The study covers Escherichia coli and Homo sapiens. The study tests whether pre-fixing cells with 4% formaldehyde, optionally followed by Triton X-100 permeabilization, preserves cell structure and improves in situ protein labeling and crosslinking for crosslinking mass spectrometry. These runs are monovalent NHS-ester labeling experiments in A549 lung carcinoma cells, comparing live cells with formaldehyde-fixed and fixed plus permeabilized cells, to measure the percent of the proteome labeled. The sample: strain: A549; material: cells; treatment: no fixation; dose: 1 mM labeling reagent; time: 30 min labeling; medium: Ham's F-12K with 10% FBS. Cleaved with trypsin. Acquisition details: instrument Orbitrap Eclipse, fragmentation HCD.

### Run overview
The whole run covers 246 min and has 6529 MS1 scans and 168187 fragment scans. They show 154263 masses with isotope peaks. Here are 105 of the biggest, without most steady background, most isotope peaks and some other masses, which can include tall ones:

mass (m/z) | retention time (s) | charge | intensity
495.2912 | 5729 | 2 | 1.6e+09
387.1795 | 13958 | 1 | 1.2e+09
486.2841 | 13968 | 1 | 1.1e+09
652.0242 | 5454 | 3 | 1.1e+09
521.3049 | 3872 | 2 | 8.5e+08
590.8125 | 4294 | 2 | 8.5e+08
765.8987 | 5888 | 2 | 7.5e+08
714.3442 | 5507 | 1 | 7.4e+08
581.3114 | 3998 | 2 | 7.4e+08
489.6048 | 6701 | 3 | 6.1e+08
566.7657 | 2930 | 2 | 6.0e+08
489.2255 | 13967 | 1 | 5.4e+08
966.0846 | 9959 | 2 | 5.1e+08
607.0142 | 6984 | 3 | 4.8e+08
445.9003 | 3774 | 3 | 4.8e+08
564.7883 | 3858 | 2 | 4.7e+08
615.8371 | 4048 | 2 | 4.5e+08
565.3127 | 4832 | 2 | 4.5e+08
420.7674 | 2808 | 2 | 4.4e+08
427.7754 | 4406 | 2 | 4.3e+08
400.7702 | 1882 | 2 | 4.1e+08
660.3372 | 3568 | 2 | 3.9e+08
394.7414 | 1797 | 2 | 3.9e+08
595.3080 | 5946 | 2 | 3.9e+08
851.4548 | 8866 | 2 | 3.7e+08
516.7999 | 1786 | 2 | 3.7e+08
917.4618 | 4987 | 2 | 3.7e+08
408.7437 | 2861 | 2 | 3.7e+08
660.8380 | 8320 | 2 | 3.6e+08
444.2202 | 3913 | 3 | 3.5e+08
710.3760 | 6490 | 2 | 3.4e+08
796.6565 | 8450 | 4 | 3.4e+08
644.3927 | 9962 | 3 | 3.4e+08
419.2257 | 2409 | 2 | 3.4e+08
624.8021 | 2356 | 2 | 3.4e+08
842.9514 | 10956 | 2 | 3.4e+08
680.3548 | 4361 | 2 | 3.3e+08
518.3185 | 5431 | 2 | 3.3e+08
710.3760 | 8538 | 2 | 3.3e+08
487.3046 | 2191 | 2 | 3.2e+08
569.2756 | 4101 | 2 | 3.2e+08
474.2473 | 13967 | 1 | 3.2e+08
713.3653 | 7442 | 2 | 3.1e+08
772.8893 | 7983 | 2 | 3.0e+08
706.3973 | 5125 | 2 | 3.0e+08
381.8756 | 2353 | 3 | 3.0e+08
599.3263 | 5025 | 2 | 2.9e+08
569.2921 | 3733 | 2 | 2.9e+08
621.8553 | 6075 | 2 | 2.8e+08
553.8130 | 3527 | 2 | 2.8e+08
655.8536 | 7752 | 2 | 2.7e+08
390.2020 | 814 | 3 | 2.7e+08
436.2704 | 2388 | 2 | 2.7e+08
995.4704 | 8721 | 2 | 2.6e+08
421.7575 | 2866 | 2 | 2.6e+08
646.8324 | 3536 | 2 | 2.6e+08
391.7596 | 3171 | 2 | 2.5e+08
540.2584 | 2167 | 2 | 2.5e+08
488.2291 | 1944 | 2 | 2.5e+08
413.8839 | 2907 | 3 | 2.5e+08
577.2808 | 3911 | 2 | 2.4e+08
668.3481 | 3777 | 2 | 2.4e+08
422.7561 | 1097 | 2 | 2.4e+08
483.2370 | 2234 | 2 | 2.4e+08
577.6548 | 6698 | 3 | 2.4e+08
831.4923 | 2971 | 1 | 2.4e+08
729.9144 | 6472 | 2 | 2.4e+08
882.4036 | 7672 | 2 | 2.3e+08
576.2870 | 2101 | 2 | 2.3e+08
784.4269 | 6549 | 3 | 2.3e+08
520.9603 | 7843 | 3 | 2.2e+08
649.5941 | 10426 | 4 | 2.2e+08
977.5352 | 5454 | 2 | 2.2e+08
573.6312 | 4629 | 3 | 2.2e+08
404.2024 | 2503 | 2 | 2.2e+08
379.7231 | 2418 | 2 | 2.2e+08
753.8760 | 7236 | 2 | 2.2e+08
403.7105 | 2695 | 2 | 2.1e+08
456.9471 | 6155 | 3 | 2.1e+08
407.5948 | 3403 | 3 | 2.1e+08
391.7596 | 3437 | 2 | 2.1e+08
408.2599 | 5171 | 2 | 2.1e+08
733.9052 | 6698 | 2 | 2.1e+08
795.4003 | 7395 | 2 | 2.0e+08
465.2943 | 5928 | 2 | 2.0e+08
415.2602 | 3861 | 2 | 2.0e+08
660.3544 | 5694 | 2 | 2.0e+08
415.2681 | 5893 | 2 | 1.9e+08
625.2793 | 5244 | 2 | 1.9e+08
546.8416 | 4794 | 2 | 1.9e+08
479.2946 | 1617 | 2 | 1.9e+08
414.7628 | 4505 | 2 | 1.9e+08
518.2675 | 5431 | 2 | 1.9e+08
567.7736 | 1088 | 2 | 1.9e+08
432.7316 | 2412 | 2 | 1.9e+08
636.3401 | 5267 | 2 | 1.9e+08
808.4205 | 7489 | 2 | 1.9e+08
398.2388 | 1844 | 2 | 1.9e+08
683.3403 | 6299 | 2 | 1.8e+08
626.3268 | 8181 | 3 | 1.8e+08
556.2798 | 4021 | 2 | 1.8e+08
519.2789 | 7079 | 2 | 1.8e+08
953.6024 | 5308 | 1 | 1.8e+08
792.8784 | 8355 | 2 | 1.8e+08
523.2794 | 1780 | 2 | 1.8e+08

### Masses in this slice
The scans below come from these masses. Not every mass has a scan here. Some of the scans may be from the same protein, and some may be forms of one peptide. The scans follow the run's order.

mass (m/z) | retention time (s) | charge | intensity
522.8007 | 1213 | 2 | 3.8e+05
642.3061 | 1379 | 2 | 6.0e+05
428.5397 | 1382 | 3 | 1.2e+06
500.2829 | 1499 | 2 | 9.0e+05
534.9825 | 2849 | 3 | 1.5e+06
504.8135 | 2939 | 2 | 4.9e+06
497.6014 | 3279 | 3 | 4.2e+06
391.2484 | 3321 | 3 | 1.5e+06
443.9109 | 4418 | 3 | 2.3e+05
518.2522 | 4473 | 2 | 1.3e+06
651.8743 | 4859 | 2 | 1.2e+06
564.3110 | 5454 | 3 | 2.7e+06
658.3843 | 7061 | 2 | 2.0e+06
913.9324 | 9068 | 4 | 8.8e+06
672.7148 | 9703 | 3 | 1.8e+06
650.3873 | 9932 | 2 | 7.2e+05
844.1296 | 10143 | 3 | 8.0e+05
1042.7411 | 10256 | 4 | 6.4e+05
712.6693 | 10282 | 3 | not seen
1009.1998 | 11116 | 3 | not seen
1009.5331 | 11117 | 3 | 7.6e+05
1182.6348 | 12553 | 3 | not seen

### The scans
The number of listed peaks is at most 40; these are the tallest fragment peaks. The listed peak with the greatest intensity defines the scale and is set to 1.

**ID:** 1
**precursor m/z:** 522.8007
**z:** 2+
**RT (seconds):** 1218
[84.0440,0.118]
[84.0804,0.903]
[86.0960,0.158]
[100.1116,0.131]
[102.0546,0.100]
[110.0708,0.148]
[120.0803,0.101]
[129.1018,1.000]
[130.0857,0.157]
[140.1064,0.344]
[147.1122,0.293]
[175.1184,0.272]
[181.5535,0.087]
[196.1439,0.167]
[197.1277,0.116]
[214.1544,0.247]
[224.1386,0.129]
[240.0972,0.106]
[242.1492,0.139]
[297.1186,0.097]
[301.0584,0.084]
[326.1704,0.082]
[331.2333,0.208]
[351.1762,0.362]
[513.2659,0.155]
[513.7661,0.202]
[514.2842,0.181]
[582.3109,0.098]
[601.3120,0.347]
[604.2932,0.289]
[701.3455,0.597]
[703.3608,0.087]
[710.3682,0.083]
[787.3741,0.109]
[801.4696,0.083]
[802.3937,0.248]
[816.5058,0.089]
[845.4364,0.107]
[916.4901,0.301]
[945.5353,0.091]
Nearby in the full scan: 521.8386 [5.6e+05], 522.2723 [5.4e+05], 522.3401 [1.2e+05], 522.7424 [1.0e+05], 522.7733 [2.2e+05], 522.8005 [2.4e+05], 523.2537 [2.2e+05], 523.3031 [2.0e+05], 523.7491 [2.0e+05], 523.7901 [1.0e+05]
Matched peaks: 84.04 E-H2O immonium, 84.08 K-NH3 immonium, 86.10 L/I immonium, 102.05 E immonium, 129.10 y1-H2O, 130.09 y1-NH3, 147.11 y1, 331.23 y2, 514.28 precursor-NH3²⁺, 801.47 y6, 916.49 y7
Peptide candidates: {"KDEEVLK[+56.0262]K": "strong"}

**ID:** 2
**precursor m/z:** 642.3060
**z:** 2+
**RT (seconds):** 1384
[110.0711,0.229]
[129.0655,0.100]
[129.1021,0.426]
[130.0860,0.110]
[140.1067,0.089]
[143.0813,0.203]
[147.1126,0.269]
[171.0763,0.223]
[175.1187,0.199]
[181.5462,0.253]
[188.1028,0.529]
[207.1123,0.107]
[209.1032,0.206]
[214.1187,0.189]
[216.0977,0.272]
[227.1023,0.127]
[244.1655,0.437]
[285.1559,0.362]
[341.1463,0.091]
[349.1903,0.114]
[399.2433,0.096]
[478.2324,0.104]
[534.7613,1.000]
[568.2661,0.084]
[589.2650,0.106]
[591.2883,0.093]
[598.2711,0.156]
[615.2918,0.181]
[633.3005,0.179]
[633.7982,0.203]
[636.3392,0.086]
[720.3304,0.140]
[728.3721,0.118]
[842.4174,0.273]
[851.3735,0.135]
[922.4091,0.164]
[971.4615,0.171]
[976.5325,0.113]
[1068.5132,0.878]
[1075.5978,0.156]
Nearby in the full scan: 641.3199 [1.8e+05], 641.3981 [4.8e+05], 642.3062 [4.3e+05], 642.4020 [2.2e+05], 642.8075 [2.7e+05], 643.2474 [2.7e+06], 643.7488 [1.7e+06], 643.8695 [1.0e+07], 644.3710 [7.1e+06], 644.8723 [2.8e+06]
Matched peaks: 110.07 H immonium, 129.10 y1-H2O, 130.09 y1-NH3, 147.11 y1, 188.10 a2, 216.10 b2, 227.10 int(PE), 285.16 a3, 341.15 int(PEN), 349.19 y3, 478.23 y4, 534.76 y9²⁺, 591.29 int(PENLH), 615.29 y5, 633.30 precursor-H2O²⁺, 633.80 precursor-NH3²⁺, 720.33 int(PENLHE), 728.37 y6, 842.42 y7, 971.46 y8, 1068.51 y9
Peptide candidates: {"NTPENLHEMAK": "very strong"}

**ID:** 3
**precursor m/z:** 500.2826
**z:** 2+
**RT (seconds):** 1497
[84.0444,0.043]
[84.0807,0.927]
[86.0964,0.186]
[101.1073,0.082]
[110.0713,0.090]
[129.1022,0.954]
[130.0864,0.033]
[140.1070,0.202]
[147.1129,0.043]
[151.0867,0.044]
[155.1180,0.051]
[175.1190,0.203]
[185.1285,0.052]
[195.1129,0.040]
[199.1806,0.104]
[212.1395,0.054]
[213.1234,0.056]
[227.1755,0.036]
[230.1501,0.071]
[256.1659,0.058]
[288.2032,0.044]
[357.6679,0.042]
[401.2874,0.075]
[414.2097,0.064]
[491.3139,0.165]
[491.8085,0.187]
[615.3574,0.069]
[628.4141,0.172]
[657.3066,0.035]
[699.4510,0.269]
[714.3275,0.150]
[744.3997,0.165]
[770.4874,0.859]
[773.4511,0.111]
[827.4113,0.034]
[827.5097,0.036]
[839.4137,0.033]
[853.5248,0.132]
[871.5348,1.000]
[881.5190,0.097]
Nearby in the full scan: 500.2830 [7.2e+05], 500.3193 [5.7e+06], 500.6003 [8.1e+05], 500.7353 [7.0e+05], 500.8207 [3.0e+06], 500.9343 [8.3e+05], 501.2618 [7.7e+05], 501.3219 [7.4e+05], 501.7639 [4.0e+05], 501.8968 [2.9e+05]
Matched peaks: 84.04 E-H2O immonium, 86.10 L/I immonium, 175.12 y1, 256.17 b2, 615.36 y5, 744.40 y6
Peptide candidates: {"AK[+56.0262]ELQQAR": "weak"}

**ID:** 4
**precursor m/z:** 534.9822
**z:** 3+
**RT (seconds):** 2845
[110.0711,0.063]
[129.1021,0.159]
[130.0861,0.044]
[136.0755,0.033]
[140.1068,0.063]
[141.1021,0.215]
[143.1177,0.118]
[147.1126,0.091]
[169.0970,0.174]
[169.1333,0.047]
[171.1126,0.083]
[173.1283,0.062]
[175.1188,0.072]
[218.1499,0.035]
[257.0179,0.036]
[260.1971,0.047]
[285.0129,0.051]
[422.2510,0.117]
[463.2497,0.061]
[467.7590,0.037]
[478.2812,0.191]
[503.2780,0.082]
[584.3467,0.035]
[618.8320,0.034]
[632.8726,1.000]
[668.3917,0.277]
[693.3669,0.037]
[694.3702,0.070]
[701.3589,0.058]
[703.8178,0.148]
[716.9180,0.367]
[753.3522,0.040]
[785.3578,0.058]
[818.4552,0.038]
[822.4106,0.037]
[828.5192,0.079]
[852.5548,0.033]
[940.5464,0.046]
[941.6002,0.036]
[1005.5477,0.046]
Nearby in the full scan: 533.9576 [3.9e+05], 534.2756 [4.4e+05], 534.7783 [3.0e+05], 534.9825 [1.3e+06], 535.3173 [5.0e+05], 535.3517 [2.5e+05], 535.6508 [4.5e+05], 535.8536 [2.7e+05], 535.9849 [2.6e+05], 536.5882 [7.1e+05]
Matched peaks: 129.10 y1-H2O, 130.09 y1-NH3, 141.10 int(AP-CO), 143.12 a2, 147.11 y1, 169.10 int(AP), 171.11 b2, 260.20 y2, 422.25 y8²⁺, 478.28 y14³⁺, 584.35 y11²⁺, 632.87 y12²⁺, 668.39 y13²⁺, 716.92 y14²⁺, 940.55 y9
Peptide candidates: {"VAPAPARPSGPSK[+56.0262]ALK": "moderate"}

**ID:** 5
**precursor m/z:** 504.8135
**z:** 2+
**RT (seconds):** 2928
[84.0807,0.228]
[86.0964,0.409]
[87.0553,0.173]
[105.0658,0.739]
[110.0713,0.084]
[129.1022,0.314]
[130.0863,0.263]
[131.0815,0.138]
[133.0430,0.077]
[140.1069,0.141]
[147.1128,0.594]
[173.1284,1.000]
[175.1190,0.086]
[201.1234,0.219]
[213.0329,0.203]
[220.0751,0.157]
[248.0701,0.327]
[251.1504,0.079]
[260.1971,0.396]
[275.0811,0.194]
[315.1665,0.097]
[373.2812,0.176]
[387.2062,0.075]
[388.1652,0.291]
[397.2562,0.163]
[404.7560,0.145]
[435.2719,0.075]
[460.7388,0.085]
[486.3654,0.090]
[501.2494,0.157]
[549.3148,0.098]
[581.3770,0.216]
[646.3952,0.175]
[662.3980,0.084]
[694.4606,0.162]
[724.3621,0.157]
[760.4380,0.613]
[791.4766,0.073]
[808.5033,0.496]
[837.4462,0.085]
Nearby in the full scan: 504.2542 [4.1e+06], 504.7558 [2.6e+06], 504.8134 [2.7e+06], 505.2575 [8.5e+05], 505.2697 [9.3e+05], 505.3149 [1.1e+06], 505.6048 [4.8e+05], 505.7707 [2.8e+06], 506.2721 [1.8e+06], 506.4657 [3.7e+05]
Matched peaks: 84.08 K-NH3 immonium, 86.10 L/I immonium, 87.06 N immonium, 110.07 H immonium, 129.10 y1-H2O, 130.09 y1-NH3, 147.11 y1, 173.13 a2, 201.12 b2, 251.15 int(HI), 260.20 y2, 315.17 b3, 397.26 y3, 404.76 y6²⁺, 435.27 int(LK[+56.0262]H), 549.31 int(NLK[+56.0262]H), 581.38 y4, 694.46 y5, 791.48 y6-NH3, 808.50 y6
Peptide candidates: {"SLNLK[+56.0262]HIK": "strong"}

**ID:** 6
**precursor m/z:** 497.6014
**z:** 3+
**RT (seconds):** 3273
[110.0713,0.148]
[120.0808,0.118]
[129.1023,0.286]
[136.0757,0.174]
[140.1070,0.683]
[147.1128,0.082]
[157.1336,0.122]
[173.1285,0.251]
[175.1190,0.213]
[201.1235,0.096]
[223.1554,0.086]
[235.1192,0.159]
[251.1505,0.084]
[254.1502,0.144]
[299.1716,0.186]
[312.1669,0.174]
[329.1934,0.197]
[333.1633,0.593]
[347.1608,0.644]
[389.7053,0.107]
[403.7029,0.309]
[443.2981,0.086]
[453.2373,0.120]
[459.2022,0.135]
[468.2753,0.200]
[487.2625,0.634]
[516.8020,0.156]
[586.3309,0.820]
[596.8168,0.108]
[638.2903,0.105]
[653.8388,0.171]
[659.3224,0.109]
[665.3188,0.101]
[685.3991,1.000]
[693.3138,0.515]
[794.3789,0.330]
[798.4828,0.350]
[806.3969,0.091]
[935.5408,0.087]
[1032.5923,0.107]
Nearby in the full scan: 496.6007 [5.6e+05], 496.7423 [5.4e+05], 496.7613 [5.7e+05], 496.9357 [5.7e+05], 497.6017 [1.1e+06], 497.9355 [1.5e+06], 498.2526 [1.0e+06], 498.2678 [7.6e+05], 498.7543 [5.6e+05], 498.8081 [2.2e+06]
Matched peaks: 110.07 H immonium, 157.13 a1, 175.12 y1, 223.16 int(HI-CO), 235.12 int(PH), 251.15 int(HI), 299.17 b2, 312.17 y3-NH3, 329.19 y3, 347.16 b5²⁺, 403.70 b6²⁺, 453.24 b7²⁺, 459.20 b3, 468.28 y9²⁺, 487.26 y5, 516.80 y10²⁺, 586.33 y6, 596.82 y11²⁺, 653.84 y12²⁺, 665.32 a5, 685.40 y7, 693.31 b5, 798.48 y8, 806.40 b6, 935.54 y9, 1032.59 y10
Peptide candidates: {"[+56.0262]-KNC[+57.0215]PHIVVGTPGR": "weak", "K[+56.0262]NC[+57.0215]PHIVVGTPGR": "very weak"}
These differ only in where the modification sits.

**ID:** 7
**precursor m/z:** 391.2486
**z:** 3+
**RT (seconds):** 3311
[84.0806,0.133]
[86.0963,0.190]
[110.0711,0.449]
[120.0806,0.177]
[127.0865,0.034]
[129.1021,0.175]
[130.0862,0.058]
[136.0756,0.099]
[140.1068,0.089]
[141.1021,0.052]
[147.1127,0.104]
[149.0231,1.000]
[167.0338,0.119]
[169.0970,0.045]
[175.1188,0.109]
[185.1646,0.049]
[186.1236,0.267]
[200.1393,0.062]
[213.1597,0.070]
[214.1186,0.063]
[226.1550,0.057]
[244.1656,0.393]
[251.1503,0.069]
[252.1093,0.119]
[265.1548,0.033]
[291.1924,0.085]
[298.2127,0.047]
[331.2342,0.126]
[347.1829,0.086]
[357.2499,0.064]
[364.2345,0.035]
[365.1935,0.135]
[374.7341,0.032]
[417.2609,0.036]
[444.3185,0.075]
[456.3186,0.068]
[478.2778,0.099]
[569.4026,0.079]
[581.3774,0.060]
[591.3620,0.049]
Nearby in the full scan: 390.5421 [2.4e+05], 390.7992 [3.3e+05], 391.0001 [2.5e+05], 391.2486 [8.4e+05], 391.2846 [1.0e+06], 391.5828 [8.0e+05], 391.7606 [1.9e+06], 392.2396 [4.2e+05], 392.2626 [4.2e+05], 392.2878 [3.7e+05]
Matched peaks: 84.08 K-NH3 immonium, 86.10 L/I immonium, 110.07 H immonium, 129.10 y1-H2O, 130.09 y1-NH3, 147.11 y1, 252.11 b2, 291.19 y4²⁺, 331.23 y2, 347.18 b3-H2O, 364.23 int(LLH), 365.19 b3, 444.32 y3, 478.28 b4, 581.38 y4, 591.36 b5
Peptide candidates: {"HNLLLHLK[+56.0262]K": "strong"}

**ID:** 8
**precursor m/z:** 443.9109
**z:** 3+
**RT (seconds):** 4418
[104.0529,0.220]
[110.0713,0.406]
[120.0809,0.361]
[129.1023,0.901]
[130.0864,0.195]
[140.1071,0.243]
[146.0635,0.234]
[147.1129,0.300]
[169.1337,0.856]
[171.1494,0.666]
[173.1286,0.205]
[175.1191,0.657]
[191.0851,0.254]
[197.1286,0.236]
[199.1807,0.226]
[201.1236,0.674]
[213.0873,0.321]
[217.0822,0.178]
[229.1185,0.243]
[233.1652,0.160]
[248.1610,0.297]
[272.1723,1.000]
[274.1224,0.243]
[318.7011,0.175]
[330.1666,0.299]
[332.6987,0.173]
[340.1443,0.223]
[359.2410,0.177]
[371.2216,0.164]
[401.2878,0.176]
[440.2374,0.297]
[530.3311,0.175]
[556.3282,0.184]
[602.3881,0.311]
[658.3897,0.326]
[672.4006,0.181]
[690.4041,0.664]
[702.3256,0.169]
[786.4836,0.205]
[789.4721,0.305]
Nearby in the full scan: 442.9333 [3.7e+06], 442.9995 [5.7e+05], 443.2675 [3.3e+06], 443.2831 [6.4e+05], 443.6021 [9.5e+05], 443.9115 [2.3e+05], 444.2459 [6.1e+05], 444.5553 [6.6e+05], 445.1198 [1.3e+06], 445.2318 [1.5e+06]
Matched peaks: 104.05 M immonium, 175.12 y1, 191.09 a2, 371.22 y9³⁺, 401.29 y3, 530.33 y4, 556.33 y9²⁺, 658.39 y5, 786.48 y6
Peptide candidates: {"MSPDIKQELLR": "very strong"}

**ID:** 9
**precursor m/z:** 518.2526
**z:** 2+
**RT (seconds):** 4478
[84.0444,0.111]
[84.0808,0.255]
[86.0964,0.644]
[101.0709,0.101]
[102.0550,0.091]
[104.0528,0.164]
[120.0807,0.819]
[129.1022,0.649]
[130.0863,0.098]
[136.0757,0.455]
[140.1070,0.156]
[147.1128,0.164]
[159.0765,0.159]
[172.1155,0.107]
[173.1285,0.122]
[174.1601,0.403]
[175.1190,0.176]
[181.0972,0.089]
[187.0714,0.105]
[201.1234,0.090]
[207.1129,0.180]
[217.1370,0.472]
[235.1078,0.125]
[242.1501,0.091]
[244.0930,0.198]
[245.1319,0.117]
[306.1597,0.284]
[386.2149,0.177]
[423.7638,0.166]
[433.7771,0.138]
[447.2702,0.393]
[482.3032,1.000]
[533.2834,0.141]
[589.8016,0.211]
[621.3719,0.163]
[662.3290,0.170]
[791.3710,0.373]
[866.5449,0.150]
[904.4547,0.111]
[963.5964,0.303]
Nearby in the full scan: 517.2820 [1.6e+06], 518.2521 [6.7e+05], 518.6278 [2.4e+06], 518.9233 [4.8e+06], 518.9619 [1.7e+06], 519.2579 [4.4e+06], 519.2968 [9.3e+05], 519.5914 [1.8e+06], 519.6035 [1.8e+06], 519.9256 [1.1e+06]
Matched peaks: 84.04 E-H2O immonium, 86.10 L/I immonium, 101.07 Q immonium, 102.06 E immonium, 104.05 M immonium, 175.12 y1, 217.14 a2, 245.13 b2, 306.16 y2, 662.33 y5, 791.37 y6, 904.45 y7
Peptide candidates: {"MLEQLDMR": "very strong"}

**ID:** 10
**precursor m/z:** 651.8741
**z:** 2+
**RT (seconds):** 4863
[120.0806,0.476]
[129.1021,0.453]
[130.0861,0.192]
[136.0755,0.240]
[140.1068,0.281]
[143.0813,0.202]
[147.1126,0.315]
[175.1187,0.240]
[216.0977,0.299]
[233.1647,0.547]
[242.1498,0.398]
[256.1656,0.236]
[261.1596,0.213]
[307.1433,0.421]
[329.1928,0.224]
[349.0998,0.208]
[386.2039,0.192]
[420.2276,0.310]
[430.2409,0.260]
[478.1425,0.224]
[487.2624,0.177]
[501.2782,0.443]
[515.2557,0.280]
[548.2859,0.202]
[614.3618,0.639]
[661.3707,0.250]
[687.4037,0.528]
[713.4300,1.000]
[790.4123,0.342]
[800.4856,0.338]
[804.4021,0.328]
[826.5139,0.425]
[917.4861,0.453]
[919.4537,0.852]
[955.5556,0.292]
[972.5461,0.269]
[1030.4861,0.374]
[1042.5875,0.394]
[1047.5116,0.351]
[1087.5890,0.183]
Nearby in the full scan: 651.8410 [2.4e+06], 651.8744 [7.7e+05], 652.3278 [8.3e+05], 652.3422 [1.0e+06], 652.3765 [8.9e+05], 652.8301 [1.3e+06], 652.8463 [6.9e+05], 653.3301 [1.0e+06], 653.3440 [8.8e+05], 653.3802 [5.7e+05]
Matched peaks: 120.08 F immonium, 129.10 y1-H2O, 130.09 y1-NH3, 147.11 y1, 233.16 a2, 261.16 b2, 386.20 y3-H2O, 687.40 y5, 800.49 y6, 1042.59 y8
Peptide candidates: {"FLNQIK[+56.0262]VQEK": "weak"}

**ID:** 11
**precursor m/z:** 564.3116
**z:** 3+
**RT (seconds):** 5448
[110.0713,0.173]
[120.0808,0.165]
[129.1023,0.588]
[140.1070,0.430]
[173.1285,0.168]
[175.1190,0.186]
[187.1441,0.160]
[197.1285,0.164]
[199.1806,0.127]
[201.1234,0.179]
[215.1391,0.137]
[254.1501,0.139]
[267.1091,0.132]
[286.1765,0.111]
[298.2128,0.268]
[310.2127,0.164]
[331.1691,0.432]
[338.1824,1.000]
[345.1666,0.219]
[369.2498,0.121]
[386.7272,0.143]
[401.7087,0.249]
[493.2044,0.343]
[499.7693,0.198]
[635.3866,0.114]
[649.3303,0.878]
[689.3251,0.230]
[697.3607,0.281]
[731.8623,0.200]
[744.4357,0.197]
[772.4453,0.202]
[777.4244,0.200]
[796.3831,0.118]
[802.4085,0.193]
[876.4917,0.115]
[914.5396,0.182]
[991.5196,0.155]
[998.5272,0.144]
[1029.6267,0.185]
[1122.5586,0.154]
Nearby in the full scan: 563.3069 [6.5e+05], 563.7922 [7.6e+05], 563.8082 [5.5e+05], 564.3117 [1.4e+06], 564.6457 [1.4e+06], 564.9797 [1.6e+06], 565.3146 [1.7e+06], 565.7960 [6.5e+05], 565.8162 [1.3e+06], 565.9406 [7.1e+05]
Matched peaks: 175.12 y1, 298.21 b2, 338.18 y2, 369.25 b3, 649.33 y5, 697.36 y12²⁺, 777.42 y6, 876.49 y7, 991.52 y8, 1122.56 y9
Peptide candidates: {"IK[+56.0262]ATVMDVKPVDYR": "strong"}

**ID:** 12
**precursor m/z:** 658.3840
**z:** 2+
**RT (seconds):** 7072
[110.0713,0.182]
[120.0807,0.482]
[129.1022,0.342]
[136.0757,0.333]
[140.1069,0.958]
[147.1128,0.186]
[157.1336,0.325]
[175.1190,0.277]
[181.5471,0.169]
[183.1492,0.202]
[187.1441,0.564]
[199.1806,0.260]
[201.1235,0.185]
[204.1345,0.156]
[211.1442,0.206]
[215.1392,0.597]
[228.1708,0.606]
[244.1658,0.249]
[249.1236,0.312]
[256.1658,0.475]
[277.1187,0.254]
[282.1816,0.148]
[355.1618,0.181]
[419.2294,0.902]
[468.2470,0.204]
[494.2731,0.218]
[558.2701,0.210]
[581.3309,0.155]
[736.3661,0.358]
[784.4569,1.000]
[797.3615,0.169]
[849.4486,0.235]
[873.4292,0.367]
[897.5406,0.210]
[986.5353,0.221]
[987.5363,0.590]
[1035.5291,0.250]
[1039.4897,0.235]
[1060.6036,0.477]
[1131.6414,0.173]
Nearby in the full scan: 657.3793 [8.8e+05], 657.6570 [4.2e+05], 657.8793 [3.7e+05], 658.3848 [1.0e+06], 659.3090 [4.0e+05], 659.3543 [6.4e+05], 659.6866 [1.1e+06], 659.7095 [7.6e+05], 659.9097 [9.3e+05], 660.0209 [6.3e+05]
Matched peaks: 129.10 y1-H2O, 136.08 Y immonium, 147.11 y1, 157.13 a1, 204.13 y2, 228.17 a2, 256.17 b2, 355.16 int(PQE), 419.23 b3, 468.25 int(LPQE), 581.33 int(PQELL), 784.46 y7, 897.54 y8, 1060.60 y9, 1131.64 y10
Peptide candidates: {"K[+56.0262]AYLPQELLGK": "strong"}

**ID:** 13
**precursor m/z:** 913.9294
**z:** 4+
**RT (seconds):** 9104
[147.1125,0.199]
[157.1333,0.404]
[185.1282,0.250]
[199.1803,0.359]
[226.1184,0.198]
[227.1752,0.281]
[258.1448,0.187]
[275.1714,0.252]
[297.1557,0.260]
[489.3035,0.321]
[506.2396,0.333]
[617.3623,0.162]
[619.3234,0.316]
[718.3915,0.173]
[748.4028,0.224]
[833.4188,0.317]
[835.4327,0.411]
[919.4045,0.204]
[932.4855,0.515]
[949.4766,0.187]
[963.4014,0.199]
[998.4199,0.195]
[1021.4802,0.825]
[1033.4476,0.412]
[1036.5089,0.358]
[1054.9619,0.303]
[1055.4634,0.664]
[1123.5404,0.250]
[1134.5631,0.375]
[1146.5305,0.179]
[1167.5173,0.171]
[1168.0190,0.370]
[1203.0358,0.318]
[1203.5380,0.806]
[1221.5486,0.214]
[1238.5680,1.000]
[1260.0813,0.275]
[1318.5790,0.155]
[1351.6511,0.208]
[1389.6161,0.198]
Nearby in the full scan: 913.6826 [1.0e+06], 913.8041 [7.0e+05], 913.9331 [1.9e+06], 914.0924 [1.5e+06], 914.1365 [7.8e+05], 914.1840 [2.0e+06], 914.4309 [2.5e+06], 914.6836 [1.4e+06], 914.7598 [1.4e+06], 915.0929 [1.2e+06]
Matched peaks: 147.11 y1, 157.13 a2, 185.13 b2, 297.16 int(PQA), 506.24 y4, 619.32 y5, 718.39 y6, 833.42 y7, 998.42 b17²⁺, 1021.48 y9, 1054.96 b18²⁺, 1055.46 b18²⁺ M+1, 1134.56 y10, 1167.52 b20²⁺, 1168.02 b20²⁺ M+1, 1203.04 b21²⁺, 1203.54 b21²⁺ M+1
Peptide candidates: {"AIVDC[+57.0215]GFEHPSEVQHEC[+57.0215]IPQAILGMDVLC[+57.0215]QAK as its M+1 isotope": "weak", "AIVDC[+57.0215]GFEHPSEVQHEC[+57.0215]IPQ[+0.9840]AILGMDVLC[+57.0215]QAK": "very weak"}
The extra dalton could be deamidation or an isotope peak.

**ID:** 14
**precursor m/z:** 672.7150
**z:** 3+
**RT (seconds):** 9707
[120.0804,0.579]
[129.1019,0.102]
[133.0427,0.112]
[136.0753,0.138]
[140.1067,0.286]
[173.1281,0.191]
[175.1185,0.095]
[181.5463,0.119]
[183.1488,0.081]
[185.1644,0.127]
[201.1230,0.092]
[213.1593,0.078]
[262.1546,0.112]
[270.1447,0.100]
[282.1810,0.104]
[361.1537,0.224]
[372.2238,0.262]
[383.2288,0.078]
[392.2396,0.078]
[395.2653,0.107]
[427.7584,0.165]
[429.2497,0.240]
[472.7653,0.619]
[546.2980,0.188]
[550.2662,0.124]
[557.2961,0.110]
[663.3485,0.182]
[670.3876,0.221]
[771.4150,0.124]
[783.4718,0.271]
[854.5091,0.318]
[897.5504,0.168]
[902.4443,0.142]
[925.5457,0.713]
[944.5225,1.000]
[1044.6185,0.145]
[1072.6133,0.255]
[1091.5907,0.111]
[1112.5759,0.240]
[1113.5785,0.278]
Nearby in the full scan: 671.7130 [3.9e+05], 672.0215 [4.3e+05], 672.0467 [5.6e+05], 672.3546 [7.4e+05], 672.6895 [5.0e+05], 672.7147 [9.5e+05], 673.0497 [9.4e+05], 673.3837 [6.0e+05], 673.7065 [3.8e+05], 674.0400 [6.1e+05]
Matched peaks: 120.08 F immonium, 129.10 y1-H2O, 282.18 int(PK[+56.0262]), 392.24 b7²⁺, 395.27 int(PK[+56.0262]L), 427.76 b8²⁺, 429.25 int(FPK[+56.0262]), 472.77 y8²⁺, 546.30 y9²⁺, 550.27 y5, 663.35 y6, 670.39 b6, 783.47 b7, 854.51 b8, 897.55 a9, 925.55 b9, 944.52 y8, 1044.62 a10, 1072.61 b10, 1091.59 y9
Peptide candidates: {"TRIEGLLAAFPK[+56.0262]LMNTGK": "weak"}

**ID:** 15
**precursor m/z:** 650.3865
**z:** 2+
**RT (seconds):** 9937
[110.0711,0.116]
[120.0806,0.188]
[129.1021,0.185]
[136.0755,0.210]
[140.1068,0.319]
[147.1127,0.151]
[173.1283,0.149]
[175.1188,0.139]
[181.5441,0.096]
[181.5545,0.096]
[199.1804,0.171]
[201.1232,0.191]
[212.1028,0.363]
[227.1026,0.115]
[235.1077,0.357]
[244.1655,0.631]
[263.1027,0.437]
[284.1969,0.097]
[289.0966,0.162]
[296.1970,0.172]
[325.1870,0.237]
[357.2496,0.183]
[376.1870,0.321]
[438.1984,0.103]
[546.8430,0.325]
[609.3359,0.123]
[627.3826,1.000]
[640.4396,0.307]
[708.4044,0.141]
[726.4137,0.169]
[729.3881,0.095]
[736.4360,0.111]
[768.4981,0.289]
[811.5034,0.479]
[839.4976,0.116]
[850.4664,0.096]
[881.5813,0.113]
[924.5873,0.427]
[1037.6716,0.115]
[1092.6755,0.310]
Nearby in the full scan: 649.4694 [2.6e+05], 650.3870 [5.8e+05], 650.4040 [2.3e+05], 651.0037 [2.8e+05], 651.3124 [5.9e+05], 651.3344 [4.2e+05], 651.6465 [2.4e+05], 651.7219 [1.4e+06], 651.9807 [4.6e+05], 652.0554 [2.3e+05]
Matched peaks: 120.08 F immonium, 175.12 y1, 235.11 a2, 263.10 b2, 376.19 b3, 627.38 y5, 811.50 y6, 924.59 y7, 1037.67 y8
Peptide candidates: {"DFLLK[+56.0262]PELLR": "strong"}

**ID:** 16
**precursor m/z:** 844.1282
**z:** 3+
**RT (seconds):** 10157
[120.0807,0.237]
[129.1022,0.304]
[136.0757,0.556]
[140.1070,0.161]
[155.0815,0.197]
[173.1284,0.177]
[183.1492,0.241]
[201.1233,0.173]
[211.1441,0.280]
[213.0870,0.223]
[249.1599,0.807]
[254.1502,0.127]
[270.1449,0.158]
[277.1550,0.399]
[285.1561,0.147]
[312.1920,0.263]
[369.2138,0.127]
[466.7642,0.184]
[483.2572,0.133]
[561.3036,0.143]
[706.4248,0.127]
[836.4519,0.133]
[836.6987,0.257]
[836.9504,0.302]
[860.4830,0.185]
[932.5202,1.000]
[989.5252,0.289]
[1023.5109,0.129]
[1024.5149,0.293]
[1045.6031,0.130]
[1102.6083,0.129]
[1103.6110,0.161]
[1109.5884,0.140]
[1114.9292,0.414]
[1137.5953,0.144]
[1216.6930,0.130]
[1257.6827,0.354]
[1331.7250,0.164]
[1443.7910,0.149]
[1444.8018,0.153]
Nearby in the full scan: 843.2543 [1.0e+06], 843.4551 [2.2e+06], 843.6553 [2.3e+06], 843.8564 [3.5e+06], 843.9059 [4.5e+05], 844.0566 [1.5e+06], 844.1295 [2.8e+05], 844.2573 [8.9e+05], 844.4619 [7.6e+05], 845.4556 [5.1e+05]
Matched peaks: 136.08 Y immonium, 173.13 a2, 201.12 b2, 270.14 b3-H2O, 369.21 b4-H2O, 466.76 y7²⁺, 706.42 y5, 932.52 y7, 1045.60 y8, 1257.68 y10
Peptide candidates: {"SLSVLSSSTIIANPDIPEAYK[+56.0262]LR": "very weak"}

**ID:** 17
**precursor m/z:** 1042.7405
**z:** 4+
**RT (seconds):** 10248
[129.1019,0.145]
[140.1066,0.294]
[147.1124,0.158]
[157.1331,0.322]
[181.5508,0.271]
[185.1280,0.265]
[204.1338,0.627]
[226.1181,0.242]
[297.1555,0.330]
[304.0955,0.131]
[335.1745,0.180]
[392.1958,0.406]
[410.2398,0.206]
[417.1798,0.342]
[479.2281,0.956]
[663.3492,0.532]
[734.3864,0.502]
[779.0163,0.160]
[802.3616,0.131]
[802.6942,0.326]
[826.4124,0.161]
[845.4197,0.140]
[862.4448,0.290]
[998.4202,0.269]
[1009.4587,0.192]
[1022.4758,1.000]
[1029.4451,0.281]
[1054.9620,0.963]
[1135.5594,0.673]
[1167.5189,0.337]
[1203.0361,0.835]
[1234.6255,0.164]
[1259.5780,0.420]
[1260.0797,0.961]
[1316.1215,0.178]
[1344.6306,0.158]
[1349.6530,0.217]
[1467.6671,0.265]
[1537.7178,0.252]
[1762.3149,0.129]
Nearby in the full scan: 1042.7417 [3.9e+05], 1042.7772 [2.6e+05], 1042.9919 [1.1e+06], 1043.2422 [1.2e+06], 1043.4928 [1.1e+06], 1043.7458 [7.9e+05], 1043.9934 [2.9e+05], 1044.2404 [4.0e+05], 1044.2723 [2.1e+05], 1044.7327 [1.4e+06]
Matched peaks: 129.10 y1-H2O, 147.11 y1, 157.13 a2, 185.13 b2, 204.13 y2, 226.12 int(PQ), 297.16 int(PQA), 304.10 int(GMD), 335.17 y3, 392.20 y4, 410.24 int(IPQA), 417.18 int(LGMD), 479.23 y5, 663.35 y6, 734.39 y7, 802.36 b21³⁺, 802.69 b21³⁺ M+1, 845.42 y8-NH3, 862.44 y8, 998.42 b17²⁺, 1022.48 y9, 1029.45 b9, 1054.96 b18²⁺, 1135.56 y10, 1167.52 b20²⁺, 1203.04 b21²⁺, 1234.63 y11, 1259.58 b22²⁺, 1260.08 b22²⁺ M+1, 1316.12 b23²⁺, 1344.63 b24²⁺, 1349.65 y12, 1467.67 b26²⁺, 1537.72 y14
Peptide candidates: {"AIVDC[+57.0215]GFEHPSEVQHEC[+57.0215]IPQAILGMDVLC[+57.0215]QAK[+56.0262]SGMGK": "strong"}

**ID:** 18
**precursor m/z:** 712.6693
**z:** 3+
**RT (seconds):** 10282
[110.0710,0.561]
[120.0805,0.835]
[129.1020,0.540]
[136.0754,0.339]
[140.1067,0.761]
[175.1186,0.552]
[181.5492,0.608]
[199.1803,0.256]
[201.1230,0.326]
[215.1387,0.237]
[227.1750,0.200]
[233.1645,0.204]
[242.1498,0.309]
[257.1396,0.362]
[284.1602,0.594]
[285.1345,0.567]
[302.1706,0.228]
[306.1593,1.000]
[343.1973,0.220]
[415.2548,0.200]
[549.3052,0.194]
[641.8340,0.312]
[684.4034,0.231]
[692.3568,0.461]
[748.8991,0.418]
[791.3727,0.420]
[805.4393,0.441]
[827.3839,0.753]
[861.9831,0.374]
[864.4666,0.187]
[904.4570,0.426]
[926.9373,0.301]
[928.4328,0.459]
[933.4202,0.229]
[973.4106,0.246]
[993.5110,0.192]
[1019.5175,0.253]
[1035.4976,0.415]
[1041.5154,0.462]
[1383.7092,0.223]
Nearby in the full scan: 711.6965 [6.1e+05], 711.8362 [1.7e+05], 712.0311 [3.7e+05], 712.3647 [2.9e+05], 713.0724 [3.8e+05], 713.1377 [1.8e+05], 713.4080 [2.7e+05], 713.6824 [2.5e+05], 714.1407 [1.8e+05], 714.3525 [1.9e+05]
Compared with scan 9, this peptide measures about 1100.50 Da heavier. The peaks in common include scan 9's y1, y2, y6 and y7.
Matched peaks: 110.07 H immonium, 120.08 F immonium, 175.12 y1, 257.14 a2, 285.13 b2, 306.16 y2, 791.37 y6, 904.46 y7, 973.41 b8, 1035.50 y8
Peptide candidates: {"HFILDECDKMLEQLDMR": "strong"}

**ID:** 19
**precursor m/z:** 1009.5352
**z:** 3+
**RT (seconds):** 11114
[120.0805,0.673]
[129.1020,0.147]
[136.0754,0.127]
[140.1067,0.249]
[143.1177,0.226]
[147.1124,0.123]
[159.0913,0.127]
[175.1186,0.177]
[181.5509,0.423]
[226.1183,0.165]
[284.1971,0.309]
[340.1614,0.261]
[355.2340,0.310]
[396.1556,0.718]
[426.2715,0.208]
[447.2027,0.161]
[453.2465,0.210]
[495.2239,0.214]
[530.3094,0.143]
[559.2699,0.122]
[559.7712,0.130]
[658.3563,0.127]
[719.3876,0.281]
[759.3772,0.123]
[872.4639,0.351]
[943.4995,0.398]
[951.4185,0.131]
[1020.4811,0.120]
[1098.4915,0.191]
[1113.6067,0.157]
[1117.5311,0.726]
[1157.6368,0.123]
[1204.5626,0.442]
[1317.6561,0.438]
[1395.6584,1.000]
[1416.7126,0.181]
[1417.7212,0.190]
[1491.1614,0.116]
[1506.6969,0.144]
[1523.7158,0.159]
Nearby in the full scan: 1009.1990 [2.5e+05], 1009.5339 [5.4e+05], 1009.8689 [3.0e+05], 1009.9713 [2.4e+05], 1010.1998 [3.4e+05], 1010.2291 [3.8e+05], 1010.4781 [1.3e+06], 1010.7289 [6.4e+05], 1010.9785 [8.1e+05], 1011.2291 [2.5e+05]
Matched peaks: 136.08 Y immonium, 159.09 W immonium, 175.12 y1, 284.20 b2, 340.16 int(PQN), 355.23 b3, 426.27 b4, 447.20 int(PYW), 453.25 int(PQNL), 559.27 y10²⁺, 559.77 y10²⁺ M+1, 719.39 y6, 872.46 b7, 1020.48 y9, 1117.53 y10, 1157.64 b10, 1204.56 y11, 1317.66 y12, 1416.71 y13, 1417.72 b26-NH3²⁺
Peptide candidates: {"VK[+56.0262]AAPYWITAPQNLVLSPGEDGTLIC[+57.0215]R as its M+1 isotope": "weak"}

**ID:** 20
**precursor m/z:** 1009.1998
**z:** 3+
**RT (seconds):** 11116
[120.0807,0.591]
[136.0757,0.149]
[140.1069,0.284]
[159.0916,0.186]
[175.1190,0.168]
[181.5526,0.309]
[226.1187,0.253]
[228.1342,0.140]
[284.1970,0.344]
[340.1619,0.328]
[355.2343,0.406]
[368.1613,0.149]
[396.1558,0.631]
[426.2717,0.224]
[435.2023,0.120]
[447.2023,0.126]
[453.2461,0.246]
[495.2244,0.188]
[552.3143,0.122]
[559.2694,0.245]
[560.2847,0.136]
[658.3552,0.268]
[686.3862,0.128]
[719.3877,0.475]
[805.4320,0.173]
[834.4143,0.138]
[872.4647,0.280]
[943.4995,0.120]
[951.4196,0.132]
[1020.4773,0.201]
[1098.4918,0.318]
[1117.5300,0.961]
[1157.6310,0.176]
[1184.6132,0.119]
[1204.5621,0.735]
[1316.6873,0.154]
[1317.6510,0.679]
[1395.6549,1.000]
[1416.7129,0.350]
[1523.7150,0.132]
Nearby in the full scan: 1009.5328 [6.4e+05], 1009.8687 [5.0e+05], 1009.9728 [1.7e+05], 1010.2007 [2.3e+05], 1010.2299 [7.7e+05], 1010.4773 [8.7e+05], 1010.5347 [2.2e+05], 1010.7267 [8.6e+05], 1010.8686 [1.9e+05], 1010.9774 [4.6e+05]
Matched peaks: 136.08 Y immonium, 159.09 W immonium, 175.12 y1, 226.12 int(PQ), 228.13 int(NL), 284.20 b2, 340.16 int(PQN), 355.23 b3, 426.27 b4, 447.20 int(PYW), 453.25 int(PQNL), 552.31 int(PQNLV), 559.27 y10²⁺, 560.28 int(PYWI), 686.39 b6, 719.39 y6, 834.41 y7, 872.46 b7, 1020.48 y9, 1117.53 y10, 1157.63 b10, 1204.56 y11, 1317.65 y12, 1416.71 y13
Peptide candidates: {"VK[+56.0262]AAPYWITAPQNLVLSPGEDGTLIC[+57.0215]R": "strong"}

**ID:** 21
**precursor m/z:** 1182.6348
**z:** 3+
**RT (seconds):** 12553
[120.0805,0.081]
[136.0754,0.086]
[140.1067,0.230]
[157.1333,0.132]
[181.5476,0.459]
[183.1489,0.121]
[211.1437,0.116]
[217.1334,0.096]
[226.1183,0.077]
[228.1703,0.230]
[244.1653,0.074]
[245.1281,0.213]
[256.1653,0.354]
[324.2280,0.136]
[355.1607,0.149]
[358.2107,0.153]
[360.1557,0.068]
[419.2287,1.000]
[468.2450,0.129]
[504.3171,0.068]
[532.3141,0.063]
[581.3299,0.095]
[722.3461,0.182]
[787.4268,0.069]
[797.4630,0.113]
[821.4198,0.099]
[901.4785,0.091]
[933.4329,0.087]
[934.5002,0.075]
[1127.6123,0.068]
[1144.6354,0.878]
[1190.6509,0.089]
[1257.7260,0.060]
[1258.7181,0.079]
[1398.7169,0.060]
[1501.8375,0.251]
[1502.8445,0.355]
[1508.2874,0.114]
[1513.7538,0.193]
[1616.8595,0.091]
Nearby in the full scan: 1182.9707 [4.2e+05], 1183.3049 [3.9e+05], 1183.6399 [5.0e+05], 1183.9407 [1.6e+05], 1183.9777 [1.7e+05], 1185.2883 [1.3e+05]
Matched peaks: 120.08 F immonium, 136.08 Y immonium, 157.13 a1, 183.15 int(LP-CO), 211.14 int(LP), 217.13 int(PF-CO), 226.12 int(PQ), 228.17 a2, 244.17 y2, 245.13 int(PF), 256.17 b2, 324.23 int(IPI), 355.16 int(PQE), 358.21 y3, 360.16 int(DPF), 419.23 b3, 468.25 int(LPQE), 504.32 a4, 532.31 b4, 581.33 int(PQELL), 722.35 y6, 821.42 y7, 934.50 y8, 1127.61 y10-NH3, 1144.64 y10, 1257.73 y11, 1501.84 y13, 1502.84 y13 M+1, 1616.86 y14
Peptide candidates: {"K[+56.0262]AYLPQELLGKEGFDALDPFIPILVSNYNPK": "weak"}

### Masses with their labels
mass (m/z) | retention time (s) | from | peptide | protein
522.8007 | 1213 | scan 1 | KDEEVLK[+56.0262]K | DDX39B (or a close relative)
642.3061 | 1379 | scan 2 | NTPENLHEMAK | LACTB2
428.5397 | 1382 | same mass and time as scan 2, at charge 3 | NTPENLHEMAK | LACTB2
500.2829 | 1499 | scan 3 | AK[+56.0262]ELQQAR (only a guess) | ARCN1, if the peptide is right
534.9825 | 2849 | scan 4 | VAPAPARPSGPSK[+56.0262]ALK (uncertain) | ARCN1, if the peptide is right
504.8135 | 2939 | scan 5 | SLNLK[+56.0262]HIK | DDX39B
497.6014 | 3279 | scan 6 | [+56.0262]-KNC[+57.0215]PHIVVGTPGR (site uncertain) | DDX39B
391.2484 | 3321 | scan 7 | HNLLLHLK[+56.0262]K | LACTB2
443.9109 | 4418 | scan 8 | MSPDIKQELLR | NLRP2
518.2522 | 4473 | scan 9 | MLEQLDMR | DDX39B (or a close relative)
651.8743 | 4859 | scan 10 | FLNQIK[+56.0262]VQEK (only a guess) | DAP3, if the peptide is right
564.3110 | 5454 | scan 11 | IK[+56.0262]ATVMDVKPVDYR | RPA1
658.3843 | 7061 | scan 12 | K[+56.0262]AYLPQELLGK | DAP3
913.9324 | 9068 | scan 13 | AIVDC[+57.0215]GFEHPSEVQHEC[+57.0215]IPQAILGMDVLC[+57.0215]QAK as its M+1 isotope (uncertain) | DDX39B (or a close relative), if the peptide is right
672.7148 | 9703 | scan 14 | TRIEGLLAAFPK[+56.0262]LMNTGK (only a guess) | ARCN1, if the peptide is right
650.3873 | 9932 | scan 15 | DFLLK[+56.0262]PELLR | DDX39B (or a close relative)
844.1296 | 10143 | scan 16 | SLSVLSSSTIIANPDIPEAYK[+56.0262]LR (only a guess) | RPA1, if the peptide is right
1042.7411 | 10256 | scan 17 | AIVDC[+57.0215]GFEHPSEVQHEC[+57.0215]IPQAILGMDVLC[+57.0215]QAK[+56.0262]SGMGK | DDX39B (or a close relative)
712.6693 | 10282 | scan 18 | HFILDECDKMLEQLDMR | DDX39B
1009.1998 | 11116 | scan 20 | VK[+56.0262]AAPYWITAPQNLVLSPGEDGTLIC[+57.0215]R | NRCAM
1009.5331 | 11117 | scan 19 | VK[+56.0262]AAPYWITAPQNLVLSPGEDGTLIC[+57.0215]R as its M+1 isotope (only a guess) | NRCAM, if the peptide is right
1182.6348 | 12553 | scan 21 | K[+56.0262]AYLPQELLGKEGFDALDPFIPILVSNYNPK (only a guess) | DAP3, if the peptide is right

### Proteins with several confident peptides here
- Scans 1, 5, 6, 9, 15, 17 and 18: 7 peptides of Spliceosome RNA helicase DDX39B (DDX39B, Q13838). These scans cover residues 49-95, 156-175 and 184-208 of its 428 residues. 4 of the peptides could also come from a close relative. Scan 13 may belong here too.
- Scans 2 and 7: 2 peptides of Endoribonuclease LACTB2 (LACTB2, Q53H82). These scans cover residues 248-267 of its 288 residues.